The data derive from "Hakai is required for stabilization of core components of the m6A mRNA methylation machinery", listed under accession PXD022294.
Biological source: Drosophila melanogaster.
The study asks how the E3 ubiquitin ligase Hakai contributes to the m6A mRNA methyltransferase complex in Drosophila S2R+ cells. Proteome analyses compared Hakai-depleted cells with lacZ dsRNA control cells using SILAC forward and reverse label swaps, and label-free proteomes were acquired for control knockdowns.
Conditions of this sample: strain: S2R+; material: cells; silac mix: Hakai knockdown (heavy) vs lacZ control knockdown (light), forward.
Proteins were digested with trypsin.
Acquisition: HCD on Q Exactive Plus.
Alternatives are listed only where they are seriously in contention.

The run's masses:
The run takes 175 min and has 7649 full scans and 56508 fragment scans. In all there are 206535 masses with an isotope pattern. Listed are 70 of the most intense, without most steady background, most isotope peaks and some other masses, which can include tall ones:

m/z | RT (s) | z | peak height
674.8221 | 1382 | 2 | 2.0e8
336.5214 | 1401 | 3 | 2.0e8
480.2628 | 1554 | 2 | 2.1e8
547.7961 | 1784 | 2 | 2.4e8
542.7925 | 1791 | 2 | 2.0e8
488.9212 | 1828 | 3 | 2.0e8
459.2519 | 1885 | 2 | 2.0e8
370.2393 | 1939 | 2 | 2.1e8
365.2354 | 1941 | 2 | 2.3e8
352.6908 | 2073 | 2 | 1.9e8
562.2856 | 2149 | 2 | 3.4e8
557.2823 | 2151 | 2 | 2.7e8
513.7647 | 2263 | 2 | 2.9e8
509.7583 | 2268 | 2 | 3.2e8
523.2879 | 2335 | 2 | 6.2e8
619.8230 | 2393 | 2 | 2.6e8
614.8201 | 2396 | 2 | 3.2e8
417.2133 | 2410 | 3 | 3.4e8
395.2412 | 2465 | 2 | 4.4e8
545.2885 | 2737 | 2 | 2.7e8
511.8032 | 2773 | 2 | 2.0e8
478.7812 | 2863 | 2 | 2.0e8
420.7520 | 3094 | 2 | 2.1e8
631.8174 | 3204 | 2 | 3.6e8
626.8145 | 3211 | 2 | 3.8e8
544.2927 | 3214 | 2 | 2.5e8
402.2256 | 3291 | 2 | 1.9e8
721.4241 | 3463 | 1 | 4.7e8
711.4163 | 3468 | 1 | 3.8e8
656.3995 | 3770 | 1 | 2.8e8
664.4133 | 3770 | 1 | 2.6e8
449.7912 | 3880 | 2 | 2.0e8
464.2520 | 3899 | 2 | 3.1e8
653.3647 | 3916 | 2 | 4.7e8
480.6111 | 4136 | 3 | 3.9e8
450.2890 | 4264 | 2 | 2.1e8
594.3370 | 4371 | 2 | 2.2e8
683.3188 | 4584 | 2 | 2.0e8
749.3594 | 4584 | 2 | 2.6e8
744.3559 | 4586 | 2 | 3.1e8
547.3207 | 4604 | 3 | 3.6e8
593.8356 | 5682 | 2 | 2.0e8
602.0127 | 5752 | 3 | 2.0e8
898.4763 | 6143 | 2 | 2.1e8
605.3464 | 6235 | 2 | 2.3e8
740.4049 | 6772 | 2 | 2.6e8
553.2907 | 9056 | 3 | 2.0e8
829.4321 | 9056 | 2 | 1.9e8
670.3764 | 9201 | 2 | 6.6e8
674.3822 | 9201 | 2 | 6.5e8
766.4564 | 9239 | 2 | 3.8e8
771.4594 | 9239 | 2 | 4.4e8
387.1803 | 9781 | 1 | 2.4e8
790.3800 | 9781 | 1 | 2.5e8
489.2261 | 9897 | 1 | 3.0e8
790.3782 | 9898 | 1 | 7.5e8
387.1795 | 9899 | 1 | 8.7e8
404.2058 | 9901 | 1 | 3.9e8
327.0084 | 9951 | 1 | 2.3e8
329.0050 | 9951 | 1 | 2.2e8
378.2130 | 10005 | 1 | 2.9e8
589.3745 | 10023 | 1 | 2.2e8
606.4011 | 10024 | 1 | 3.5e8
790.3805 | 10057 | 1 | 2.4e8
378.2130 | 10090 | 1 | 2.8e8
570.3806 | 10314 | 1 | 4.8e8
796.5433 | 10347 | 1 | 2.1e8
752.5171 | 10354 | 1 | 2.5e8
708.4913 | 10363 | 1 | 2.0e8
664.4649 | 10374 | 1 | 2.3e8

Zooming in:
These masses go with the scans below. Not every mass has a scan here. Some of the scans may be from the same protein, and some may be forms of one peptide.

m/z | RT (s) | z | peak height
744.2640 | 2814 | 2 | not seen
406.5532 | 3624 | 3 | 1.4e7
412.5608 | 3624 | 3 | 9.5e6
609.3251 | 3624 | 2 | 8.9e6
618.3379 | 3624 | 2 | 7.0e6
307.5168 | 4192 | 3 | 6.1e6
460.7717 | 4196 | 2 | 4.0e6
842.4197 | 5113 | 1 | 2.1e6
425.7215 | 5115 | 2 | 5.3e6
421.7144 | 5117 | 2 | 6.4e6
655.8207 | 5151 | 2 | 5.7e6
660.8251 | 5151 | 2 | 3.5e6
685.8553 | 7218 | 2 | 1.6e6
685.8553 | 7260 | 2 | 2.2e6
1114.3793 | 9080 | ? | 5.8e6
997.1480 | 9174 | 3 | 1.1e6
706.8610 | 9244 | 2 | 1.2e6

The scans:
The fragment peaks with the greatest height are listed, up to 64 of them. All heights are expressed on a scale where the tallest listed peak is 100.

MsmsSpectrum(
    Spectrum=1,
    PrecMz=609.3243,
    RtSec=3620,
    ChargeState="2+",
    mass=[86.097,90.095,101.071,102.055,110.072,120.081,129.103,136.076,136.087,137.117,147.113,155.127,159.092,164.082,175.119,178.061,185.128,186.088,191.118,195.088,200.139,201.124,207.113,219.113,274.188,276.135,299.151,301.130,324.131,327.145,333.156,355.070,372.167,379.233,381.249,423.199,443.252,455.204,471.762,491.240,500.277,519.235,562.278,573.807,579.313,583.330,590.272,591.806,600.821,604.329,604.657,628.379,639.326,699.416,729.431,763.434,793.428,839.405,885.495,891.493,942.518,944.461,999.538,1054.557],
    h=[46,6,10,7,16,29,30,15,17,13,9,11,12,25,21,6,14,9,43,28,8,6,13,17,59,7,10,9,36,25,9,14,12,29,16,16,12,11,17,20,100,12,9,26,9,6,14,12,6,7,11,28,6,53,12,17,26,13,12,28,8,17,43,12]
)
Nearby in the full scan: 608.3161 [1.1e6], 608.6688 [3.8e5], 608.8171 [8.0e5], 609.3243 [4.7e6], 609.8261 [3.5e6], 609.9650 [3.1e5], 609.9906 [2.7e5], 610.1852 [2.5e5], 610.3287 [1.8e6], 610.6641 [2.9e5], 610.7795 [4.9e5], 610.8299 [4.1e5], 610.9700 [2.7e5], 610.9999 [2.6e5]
Peak labels:
* 274.188 = y2
* 699.416 = y6
* 999.538 = y9
* 191.118 = a2
* 120.081 = immonium F
* 628.379 = y5
* 573.807 = y10++
* 175.119 = y1
* 491.240 = a5
* 219.113 = b2
* 471.762 = y8++
* 944.461 = b9
* 590.272 = b6
* 372.167 = int. GGWA
* 519.235 = b5
* 885.495 = y7
* 159.092 = immonium W
* 443.252 = y7++
* 562.278 = a6
* 301.130 = int. GGW
* 333.156 = b4
* 200.139 = int. AK
* 942.518 = y8
* 102.055 = immonium E
* 276.135 = b3
Assignment: AFGGWAKPEVR
ID confidence: high, 99%
Alternatives: none close

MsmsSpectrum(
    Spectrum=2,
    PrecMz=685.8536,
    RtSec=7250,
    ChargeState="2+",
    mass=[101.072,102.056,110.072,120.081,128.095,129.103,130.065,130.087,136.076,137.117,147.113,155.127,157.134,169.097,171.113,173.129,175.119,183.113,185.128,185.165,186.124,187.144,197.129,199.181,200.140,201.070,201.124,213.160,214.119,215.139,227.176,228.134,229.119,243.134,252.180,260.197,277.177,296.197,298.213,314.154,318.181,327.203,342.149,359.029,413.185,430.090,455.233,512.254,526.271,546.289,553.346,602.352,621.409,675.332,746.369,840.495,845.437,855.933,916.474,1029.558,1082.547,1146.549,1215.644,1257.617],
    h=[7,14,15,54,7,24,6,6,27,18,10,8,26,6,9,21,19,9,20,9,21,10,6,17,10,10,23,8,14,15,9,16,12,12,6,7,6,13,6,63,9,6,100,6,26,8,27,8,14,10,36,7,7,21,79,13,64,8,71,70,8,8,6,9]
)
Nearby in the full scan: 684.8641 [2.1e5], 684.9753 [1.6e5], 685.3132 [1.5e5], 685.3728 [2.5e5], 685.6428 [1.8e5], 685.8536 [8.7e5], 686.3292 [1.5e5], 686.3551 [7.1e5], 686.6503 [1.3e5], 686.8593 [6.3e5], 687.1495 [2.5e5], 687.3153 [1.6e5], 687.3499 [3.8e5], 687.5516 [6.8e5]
Peak labels:
* 342.149 = b2
* 746.369 = y6
* 916.474 = y8
* 1029.558 = y9
* 845.437 = y7
* 314.154 = a2
* 455.233 = b3
* 413.185 = int. C[+125.0477]LA
* 157.134 = int. LA-CO
* 675.332 = y5
* 185.128 = int. LA
* 175.119 = y1
* 215.139 = int. EL-CO
* 102.056 = immonium E
* 526.271 = b4
* 243.134 = int. EL
* 546.289 = y4
* 1257.617 = y10
* 171.113 = int. AV
* 512.254 = int. C[+125.0477]LAV
Assignment: LC[+125.0477]LAVAEELER
ID confidence: high, 99%
Alternatives: none close

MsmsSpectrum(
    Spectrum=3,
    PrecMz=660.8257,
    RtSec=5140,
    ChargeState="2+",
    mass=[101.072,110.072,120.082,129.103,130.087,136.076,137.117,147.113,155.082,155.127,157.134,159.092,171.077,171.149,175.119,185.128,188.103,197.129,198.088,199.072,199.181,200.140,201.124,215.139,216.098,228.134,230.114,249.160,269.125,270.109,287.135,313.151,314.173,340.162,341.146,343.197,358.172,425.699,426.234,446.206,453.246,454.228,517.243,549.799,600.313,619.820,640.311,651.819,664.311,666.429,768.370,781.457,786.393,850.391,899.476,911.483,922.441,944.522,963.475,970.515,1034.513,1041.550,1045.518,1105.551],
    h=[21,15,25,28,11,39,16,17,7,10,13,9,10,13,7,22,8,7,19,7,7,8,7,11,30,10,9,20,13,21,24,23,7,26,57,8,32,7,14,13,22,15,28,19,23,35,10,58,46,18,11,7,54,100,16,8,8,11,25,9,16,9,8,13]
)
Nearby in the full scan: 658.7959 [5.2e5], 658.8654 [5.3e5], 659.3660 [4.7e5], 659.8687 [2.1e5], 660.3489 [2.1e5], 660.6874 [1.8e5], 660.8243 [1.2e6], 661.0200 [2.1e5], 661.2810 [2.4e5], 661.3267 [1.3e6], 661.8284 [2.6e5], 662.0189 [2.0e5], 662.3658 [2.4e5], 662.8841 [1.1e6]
Peak labels:
* 850.391 = y6
* 651.819 = prec-H2O++
* 341.146 = b4-NH3
* 786.393 = b7-H2O
* 664.311 = y5
* 358.172 = b4
* 216.098 = b2
* 517.243 = y4
* 340.162 = b4-H2O
* 963.475 = y7
* 120.082 = immonium F
* 287.135 = b3
* 600.313 = y5-CH4SO
* 185.128 = y1
* 453.246 = b5-H2O
* 270.109 = b3-NH3
* 101.072 = a1
* 198.088 = b2-H2O
* 1034.513 = y8
* 899.476 = y7-CH4SO
* 454.228 = b5-NH3
* 446.206 = y3
* 269.125 = b3-H2O
* 1105.551 = y9
* 640.311 = b6-NH3
* 230.114 = int. SAA
* 159.092 = immonium W
* 970.515 = y8-CH4SO
* 1041.550 = y9-CH4SO
* 188.103 = a2
* 343.197 = int. SAAI
* 425.699 = y6++
* 199.072 = b2-NH3
Assignment: QSAAIWFANM[+15.9949]R[+10.0083]
ID confidence: high, 99%
Alternatives: none close

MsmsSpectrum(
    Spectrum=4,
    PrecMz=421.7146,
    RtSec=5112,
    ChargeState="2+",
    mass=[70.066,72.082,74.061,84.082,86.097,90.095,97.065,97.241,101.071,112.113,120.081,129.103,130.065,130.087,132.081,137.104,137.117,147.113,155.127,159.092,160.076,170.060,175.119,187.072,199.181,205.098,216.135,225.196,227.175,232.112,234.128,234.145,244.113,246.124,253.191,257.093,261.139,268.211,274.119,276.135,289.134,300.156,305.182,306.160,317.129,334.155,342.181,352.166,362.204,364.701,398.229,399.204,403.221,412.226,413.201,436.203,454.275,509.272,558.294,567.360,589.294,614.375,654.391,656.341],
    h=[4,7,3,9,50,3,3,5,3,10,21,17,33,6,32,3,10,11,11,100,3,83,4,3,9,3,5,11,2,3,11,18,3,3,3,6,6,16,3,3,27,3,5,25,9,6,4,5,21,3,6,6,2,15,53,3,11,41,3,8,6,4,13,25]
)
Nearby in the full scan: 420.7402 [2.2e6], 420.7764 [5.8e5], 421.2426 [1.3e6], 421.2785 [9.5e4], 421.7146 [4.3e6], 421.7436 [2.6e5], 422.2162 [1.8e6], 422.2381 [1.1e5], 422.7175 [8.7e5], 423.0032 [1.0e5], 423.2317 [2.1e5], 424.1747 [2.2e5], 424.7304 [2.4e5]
Peak labels:
* 159.092 = immonium W
* 413.201 = prec-NH3++
* 509.272 = y5
* 306.160 = a2
* 656.341 = y6
* 120.081 = immonium F
* 362.204 = y4
* 234.145 = y2
* 129.103 = y1-H2O
* 147.113 = y1
* 84.082 = immonium K-NH3
* 130.087 = y1-NH3
* 334.155 = b2
* 305.182 = y3
* 352.166 = int. FFG
* 216.135 = y2-H2O
* 276.135 = int. FGA
* 205.098 = int. FG
Assignment: WFFGASK
ID confidence: high, 99%
Alternatives: none close

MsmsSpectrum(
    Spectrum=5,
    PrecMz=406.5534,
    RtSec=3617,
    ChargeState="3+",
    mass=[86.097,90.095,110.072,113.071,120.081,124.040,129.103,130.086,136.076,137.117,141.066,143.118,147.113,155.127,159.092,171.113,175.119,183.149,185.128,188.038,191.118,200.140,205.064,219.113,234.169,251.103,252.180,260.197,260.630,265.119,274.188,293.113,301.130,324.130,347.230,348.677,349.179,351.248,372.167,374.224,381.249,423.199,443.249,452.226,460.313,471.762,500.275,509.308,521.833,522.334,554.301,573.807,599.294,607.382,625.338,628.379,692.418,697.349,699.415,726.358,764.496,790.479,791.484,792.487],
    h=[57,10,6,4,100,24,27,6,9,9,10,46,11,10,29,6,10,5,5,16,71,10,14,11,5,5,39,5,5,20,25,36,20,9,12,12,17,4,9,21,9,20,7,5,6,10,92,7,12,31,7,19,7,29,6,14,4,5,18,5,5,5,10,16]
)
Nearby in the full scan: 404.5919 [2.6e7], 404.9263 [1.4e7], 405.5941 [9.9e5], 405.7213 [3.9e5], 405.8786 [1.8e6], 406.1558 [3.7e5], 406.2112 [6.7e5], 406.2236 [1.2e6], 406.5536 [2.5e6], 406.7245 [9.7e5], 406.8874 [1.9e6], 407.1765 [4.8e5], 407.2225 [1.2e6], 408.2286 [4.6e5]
Same neutral mass as scan 1, at another charge and at about the same time. The peaks in common include that scan's b2, y1, y2, y5, y6, y7++, y8++ and y10++.
Peak labels:
* 120.081 = immonium F
* 191.118 = a2
* 159.092 = immonium W
* 274.188 = y2
* 301.130 = int. GGW
* 573.807 = y10++
* 699.415 = y6
* 628.379 = y5
* 219.113 = b2
* 471.762 = y8++
* 175.119 = y1
* 372.167 = int. GGWA
* 443.249 = y7++
Assignment: AFGGWAKPEVR
ID confidence: high, 99%
Alternatives: none close

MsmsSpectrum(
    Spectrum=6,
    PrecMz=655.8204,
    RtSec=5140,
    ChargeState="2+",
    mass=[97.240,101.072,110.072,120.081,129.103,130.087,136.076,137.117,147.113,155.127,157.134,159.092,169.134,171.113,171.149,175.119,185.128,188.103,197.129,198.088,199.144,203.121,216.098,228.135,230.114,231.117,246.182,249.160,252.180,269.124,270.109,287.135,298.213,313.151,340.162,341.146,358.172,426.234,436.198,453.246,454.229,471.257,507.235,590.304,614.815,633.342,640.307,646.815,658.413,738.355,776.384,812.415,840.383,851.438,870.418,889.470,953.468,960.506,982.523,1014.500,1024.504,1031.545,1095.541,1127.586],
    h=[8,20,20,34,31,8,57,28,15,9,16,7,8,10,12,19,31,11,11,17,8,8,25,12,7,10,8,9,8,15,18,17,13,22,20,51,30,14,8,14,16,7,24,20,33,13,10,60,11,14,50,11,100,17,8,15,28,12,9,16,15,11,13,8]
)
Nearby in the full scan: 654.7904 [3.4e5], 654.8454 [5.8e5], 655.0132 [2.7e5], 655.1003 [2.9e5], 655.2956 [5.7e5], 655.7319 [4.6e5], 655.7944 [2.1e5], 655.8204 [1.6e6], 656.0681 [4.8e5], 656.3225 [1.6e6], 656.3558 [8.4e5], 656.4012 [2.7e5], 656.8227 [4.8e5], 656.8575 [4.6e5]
Relative to scan 3, this peptide measures about 10.01 Da lighter. Shared peaks include that scan's b2, b3 and b4. Moved by the same mass: scan 3's y1 to 175.119, y3 to 436.198, y4 to 507.235, y6 to 840.383, y7 to 953.468.
Peak labels:
* 840.383 = y6
* 646.815 = prec-H2O++
* 341.146 = b4-NH3
* 776.384 = y6-CH4SO
* 120.081 = immonium F
* 358.172 = b4
* 953.468 = y7
* 216.098 = b2
* 507.235 = y4
* 101.072 = a1
* 590.304 = y5-CH4SO
* 340.162 = b4-H2O
* 175.119 = y1
* 270.109 = b3-NH3
* 287.135 = b3
* 198.088 = b2-H2O
* 454.229 = b5-NH3
* 889.470 = y7-CH4SO
* 1024.504 = y8
* 269.124 = b3-H2O
* 453.246 = b5-H2O
* 1095.541 = y9
* 960.506 = y8-CH4SO
* 188.103 = a2
* 1031.545 = y9-CH4SO
* 640.307 = b6-NH3
* 436.198 = y3
* 159.092 = immonium W
* 230.114 = int. SAA
* 471.257 = b5
Assignment: QSAAIWFANM[+15.9949]R
ID confidence: high, 99%
Alternatives: none close
Likely also present: AILYLNTGYQR, 2+, precursor 656.36. Ions: b2 185.128, b3 298.213, y6 738.355, y7 851.438, y8 1014.500, y9 1127.586

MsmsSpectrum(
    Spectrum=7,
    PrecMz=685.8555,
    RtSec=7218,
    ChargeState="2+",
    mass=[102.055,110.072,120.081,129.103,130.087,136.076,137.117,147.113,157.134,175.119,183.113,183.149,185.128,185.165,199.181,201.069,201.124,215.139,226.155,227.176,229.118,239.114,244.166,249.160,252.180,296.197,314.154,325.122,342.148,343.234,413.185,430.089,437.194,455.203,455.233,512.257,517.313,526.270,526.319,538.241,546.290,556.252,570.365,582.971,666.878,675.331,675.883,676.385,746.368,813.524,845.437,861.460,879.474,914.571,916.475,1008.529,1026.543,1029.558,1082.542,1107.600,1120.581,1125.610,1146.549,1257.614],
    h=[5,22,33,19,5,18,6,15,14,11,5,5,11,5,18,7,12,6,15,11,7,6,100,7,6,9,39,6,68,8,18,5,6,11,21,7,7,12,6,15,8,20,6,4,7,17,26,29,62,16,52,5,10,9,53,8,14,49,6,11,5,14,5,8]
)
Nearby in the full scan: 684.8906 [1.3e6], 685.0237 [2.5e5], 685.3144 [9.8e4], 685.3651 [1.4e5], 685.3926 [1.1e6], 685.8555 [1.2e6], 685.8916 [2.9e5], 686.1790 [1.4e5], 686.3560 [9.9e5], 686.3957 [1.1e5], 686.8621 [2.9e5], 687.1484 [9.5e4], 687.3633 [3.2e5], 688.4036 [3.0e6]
Same precursor as scan 2. Shared peaks include scan 2's y1, y4, y5, y6, y7, y8, y9 and y10.
Peak labels:
* 342.148 = b2
* 746.368 = y6
* 916.475 = y8
* 845.437 = y7
* 1029.558 = y9
* 314.154 = a2
* 455.233 = b3
* 413.185 = int. C[+125.0477]LA
* 675.331 = y5
* 526.270 = b4
* 175.119 = y1
* 546.290 = y4
* 1257.614 = y10
* 512.257 = int. C[+125.0477]LAV
* 102.055 = immonium E
Assignment: LC[+125.0477]LAVAEELER
ID confidence: high, 99%
Alternatives: none close

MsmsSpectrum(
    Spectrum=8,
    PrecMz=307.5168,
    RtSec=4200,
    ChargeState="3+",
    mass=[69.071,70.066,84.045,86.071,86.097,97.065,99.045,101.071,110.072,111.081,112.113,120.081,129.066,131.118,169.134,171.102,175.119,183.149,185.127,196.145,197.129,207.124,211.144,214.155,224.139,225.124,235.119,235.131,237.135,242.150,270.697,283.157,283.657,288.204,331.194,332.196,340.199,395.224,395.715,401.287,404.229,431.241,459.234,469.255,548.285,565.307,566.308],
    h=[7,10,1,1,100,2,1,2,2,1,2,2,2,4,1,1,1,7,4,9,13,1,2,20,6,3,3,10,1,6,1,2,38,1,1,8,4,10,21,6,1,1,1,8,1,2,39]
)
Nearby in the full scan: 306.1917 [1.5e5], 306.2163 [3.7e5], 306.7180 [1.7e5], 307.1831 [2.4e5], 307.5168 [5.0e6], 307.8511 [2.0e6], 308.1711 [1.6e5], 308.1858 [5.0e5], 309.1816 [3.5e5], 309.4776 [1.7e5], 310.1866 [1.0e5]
Peak labels:
* 86.097 = immonium L/I
* 566.308 = y4
* 283.657 = y4++
* 395.715 = y6-NH3++
* 214.155 = a2
* 235.131 = y3++
* 70.066 = immonium P
* 469.255 = y3
* 332.196 = y2
* 183.149 = int. LP-CO
* 242.150 = b2
* 224.139 = b2-H2O
* 185.127 = y1
* 340.199 = y5++
* 225.124 = b2-NH3
* 235.119 = int. PH
* 211.144 = int. LP
* 110.072 = immonium H
* 120.081 = immonium F
* 101.071 = immonium Q
* 207.124 = int. PH-CO
* 404.229 = y6++
* 84.045 = immonium Q-NH3
Assignment: IQLPHFR[+10.0083]
ID confidence: high, 99%
Alternatives: none close

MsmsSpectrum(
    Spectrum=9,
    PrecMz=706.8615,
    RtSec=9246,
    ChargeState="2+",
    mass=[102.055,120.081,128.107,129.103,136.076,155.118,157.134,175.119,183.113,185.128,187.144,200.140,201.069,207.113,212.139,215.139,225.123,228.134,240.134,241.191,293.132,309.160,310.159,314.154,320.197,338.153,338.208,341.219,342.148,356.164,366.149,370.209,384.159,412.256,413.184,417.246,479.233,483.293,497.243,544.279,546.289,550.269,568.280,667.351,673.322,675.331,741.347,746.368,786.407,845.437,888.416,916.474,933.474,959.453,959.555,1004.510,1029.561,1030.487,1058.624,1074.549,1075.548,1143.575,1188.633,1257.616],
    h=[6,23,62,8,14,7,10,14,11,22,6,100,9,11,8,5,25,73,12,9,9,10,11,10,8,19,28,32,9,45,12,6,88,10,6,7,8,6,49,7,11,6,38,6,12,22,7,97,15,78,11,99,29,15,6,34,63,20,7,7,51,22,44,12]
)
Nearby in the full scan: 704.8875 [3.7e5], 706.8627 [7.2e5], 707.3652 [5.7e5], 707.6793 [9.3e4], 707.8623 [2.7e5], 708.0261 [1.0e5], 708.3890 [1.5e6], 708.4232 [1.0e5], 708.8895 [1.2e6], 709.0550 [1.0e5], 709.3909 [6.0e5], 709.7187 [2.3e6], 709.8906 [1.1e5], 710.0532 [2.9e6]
Compared with scan 7, the neutral mass is about 42.01 Da heavier. Shared peaks include scan 7's y1, y4, y5, y6, y7, y8, y9 and y10. Moved by the same mass: scan 7's b2 to 384.159, b3 to 497.243, b4 to 568.280.
Peak labels:
* 916.474 = y8
* 746.368 = y6
* 384.159 = b2
* 845.437 = y7
* 1029.561 = y9
* 128.107 = a1
* 497.243 = b3
* 356.164 = a2
* 568.280 = b4
* 675.331 = y5
* 185.128 = int. LA
* 175.119 = y1
* 1257.616 = y10
* 366.149 = b2-H2O
* 546.289 = y4
* 314.154 = int. C[+125.0477]L-CO
* 157.134 = int. LA-CO
* 342.148 = int. C[+125.0477]L
* 479.233 = b3-H2O
* 417.246 = y3
* 102.055 = immonium E
* 413.184 = int. C[+125.0477]LA
* 550.269 = b4-H2O
* 667.351 = b5
Assignment: [+42.0106]-LC[+125.0477]LAVAEELER
ID confidence: fairly high, 85%
Alternatives: none close

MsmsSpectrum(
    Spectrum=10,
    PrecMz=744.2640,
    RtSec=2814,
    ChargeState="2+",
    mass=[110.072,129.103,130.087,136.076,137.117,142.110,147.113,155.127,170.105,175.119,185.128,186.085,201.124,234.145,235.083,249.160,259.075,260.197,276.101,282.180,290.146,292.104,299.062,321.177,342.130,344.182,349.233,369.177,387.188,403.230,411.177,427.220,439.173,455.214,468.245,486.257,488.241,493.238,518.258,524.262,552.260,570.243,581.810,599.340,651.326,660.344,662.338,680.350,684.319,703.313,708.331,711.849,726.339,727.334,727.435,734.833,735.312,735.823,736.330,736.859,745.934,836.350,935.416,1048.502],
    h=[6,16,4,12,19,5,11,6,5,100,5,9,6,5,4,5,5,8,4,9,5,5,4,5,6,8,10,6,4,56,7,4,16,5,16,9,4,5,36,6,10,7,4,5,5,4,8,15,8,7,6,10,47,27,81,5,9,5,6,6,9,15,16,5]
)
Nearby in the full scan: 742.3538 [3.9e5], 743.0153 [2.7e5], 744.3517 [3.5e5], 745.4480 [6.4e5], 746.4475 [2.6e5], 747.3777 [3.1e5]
Peak labels: nothing assigned
Assignment: unassigned

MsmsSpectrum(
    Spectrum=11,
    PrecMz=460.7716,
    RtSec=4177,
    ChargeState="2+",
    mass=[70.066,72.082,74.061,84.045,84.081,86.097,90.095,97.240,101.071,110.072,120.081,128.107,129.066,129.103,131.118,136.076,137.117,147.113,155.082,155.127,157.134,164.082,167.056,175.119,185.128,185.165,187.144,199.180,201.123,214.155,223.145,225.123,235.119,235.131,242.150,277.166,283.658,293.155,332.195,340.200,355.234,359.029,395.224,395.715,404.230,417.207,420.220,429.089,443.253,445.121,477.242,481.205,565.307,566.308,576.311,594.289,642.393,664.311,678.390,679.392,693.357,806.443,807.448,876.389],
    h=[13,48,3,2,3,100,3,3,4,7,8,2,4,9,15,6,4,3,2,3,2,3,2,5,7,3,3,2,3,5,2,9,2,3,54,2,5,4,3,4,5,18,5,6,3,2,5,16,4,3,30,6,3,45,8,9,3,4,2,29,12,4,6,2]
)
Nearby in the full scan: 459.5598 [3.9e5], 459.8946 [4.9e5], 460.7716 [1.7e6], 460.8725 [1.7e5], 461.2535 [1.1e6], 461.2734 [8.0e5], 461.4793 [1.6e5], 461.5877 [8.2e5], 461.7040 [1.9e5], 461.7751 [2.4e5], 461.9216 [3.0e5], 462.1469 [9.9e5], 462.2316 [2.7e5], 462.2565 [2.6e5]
The same neutral mass as scan 8, at another charge and at about the same time. The peaks in common include scan 8's b2, y1, y2, y4, y4++, y5++ and y6++.
Peak labels:
* 86.097 = immonium L/I
* 242.150 = b2
* 566.308 = y4
* 679.392 = y5
* 70.066 = immonium P
* 225.123 = b2-NH3
* 120.081 = immonium F
* 110.072 = immonium H
* 185.128 = y1
* 807.448 = y6
* 395.715 = y6-NH3++
* 283.658 = y4++
* 355.234 = b3
* 214.155 = a2
* 340.200 = y5++
* 101.071 = immonium Q
* 332.195 = y2
* 404.230 = y6++
* 84.045 = immonium Q-NH3
* 235.119 = int. PH
Assignment: IQLPHFR[+10.0083]
ID confidence: fairly high, 95%
Alternatives: none close

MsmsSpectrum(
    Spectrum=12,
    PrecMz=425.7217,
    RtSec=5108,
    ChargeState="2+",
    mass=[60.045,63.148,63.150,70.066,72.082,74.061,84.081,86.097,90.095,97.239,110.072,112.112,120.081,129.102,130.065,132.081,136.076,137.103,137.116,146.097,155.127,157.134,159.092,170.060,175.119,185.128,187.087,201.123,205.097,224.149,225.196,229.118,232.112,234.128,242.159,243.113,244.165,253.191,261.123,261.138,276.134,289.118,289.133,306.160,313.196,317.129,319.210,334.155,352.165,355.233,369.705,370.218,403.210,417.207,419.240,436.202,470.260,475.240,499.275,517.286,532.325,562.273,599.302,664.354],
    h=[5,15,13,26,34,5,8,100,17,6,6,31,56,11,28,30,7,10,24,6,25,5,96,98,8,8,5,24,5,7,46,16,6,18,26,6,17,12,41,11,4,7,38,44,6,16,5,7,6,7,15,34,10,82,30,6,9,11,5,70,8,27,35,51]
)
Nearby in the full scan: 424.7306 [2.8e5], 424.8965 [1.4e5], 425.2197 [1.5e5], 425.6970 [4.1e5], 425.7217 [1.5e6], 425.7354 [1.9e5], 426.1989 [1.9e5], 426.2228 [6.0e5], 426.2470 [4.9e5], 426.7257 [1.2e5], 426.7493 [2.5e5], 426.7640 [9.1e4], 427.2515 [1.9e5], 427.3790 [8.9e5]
Against scan 4, the neutral mass is about 8.01 Da heavier. The peaks in common include scan 4's b2. Moved by the same mass: scan 4's y1 to 155.127, y2 to 242.159, y3 to 313.196, y4 to 370.218, y5 to 517.286.
Peak labels:
* 159.092 = immonium W
* 417.207 = prec-NH3++
* 517.286 = y5
* 120.081 = immonium F
* 664.354 = y6
* 306.160 = a2
* 370.218 = y4
* 242.159 = y2
* 155.127 = y1
* 137.116 = y1-H2O
* 224.149 = y2-H2O
* 334.155 = b2
* 313.196 = y3
* 352.165 = int. FFG
* 60.045 = immonium S
* 499.275 = y5-H2O
* 276.134 = int. FGA
Assignment: WFFGASK[+8.0142]
ID confidence: high, 99%
Alternatives: none close

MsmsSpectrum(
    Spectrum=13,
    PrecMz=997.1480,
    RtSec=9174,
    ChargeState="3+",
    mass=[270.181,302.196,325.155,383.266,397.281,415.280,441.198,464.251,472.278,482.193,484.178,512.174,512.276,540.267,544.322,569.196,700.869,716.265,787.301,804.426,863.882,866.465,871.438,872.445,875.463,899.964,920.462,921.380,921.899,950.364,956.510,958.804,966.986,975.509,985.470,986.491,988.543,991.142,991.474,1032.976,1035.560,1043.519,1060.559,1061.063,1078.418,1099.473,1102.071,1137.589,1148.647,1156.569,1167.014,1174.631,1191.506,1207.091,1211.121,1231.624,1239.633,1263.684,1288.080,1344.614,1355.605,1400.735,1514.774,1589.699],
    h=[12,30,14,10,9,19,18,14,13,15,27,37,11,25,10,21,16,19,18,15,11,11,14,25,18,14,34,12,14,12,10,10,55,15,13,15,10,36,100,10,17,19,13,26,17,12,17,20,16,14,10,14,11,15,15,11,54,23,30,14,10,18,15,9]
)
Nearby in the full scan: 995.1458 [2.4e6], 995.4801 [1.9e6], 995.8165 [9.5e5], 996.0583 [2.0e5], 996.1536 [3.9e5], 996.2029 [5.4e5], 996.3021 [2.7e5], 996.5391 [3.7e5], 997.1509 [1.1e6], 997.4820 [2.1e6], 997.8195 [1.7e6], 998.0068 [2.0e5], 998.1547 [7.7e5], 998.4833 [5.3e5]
Peak labels:
* 991.474 = prec-NH3+++
* 1239.633 = y21++
* 512.174 = b5
* 991.142 = prec-H2O+++
* 920.462 = y24+++
* 302.196 = y2
* 1288.080 = b23++
* 484.178 = a5
* 569.196 = b6
* 1137.589 = y19++
* 716.265 = b7
* 415.280 = y3
* 1400.735 = y11
* 787.301 = b8
* 1102.071 = y18++
* 1078.418 = b10
* 1035.560 = y8
* 700.869 = y11++
* 1148.647 = y9
* 1211.121 = y20++
* 1514.774 = y12
* 1344.614 = b24++
* 899.964 = y15++
* 950.364 = b9
* 1191.506 = b11
* 863.882 = b16++
* 1167.014 = b21++
* 958.804 = y25+++
* 956.510 = y16++
* 544.322 = y4
* 1589.699 = b15
Assignment: DDSGHGFAYQLGNLNHDINTYLELFK[+8.0142]
ID confidence: high, 99%
Alternatives: none close

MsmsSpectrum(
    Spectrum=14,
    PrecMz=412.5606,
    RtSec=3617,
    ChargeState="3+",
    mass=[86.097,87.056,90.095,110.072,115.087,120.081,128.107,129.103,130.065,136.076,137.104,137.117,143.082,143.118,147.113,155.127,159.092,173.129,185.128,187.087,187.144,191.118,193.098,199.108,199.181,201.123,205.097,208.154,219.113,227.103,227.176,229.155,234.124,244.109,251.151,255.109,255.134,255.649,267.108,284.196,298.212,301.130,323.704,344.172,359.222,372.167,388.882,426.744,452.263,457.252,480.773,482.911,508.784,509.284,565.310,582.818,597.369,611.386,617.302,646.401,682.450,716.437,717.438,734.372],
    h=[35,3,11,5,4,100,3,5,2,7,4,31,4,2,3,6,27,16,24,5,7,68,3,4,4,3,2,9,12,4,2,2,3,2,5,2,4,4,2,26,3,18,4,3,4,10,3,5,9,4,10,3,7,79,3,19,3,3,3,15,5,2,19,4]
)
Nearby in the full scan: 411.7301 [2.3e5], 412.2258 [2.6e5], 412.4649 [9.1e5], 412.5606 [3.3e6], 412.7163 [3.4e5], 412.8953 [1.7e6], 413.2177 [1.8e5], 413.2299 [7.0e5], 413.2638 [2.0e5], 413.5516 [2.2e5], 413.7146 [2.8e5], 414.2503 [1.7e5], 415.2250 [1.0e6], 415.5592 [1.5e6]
Against scan 5, the neutral mass is about 18.02 Da heavier. The peaks in common include that scan's b2. Moved by the same mass, divided by the ion's charge: that scan's y5 to 646.401, y6 to 717.438, y7++ to 452.263, y8++ to 480.773, y10++ to 582.818.
Peak labels:
* 120.081 = immonium F
* 509.284 = y9++
* 191.118 = a2
* 159.092 = immonium W
* 284.196 = y2
* 185.128 = y1
* 717.438 = y6
* 582.818 = y10++
* 301.130 = int. GGW
* 646.401 = y5
* 219.113 = b2
* 480.773 = y8++
* 372.167 = int. GGWA
* 452.263 = y7++
* 208.154 = int. AK[+8.0142]
* 323.704 = y5++
* 359.222 = y6++
* 199.108 = int. PE-CO
* 255.649 = y4++
* 227.103 = int. PE
* 388.882 = y10+++
* 244.109 = int. GW
* 205.097 = int. FG
Assignment: AFGGWAK[+8.0142]PEVR[+10.0083]
ID confidence: high, 99%
Alternatives: none close

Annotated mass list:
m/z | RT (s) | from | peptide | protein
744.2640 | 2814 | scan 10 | unassigned | -
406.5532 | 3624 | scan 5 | AFGGWAKPEVR | LD05247p (Q7K2E1)
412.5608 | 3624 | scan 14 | AFGGWAK[+8.0142]PEVR[+10.0083] | LD05247p (Q7K2E1)
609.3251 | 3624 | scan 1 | AFGGWAKPEVR | LD05247p (Q7K2E1)
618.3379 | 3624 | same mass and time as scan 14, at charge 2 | AFGGWAK[+8.0142]PEVR[+10.0083] | LD05247p (Q7K2E1)
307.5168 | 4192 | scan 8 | IQLPHFR[+10.0083] | LD05247p (Q7K2E1)
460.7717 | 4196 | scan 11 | IQLPHFR[+10.0083] | LD05247p (Q7K2E1)
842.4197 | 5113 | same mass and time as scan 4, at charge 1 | WFFGASK | LD05247p (Q7K2E1)
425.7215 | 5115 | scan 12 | WFFGASK[+8.0142] | LD05247p (Q7K2E1)
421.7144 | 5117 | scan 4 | WFFGASK | LD05247p (Q7K2E1)
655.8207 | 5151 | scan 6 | QSAAIWFANM[+15.9949]R | LD05247p (Q7K2E1)
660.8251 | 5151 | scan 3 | QSAAIWFANM[+15.9949]R[+10.0083] | LD05247p (Q7K2E1)
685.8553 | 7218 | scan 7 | LC[+125.0477]LAVAEELER | LD05247p (Q7K2E1)
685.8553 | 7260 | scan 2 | LC[+125.0477]LAVAEELER | LD05247p (Q7K2E1)
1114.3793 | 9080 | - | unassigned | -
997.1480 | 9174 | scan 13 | DDSGHGFAYQLGNLNHDINTYLELFK[+8.0142] | LD05247p (Q7K2E1)
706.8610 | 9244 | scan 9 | [+42.0106]-LC[+125.0477]LAVAEELER | LD05247p (Q7K2E1)

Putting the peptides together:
- Scans 1, 2, 3, 4, 5, 6, 7, 8, 9, 11, 12, 13 and 14: 6 peptides of LD05247p (Dmel\CG8839, Q7K2E1). These scans cover residues 347-397 and 507-528 of its 529 residues.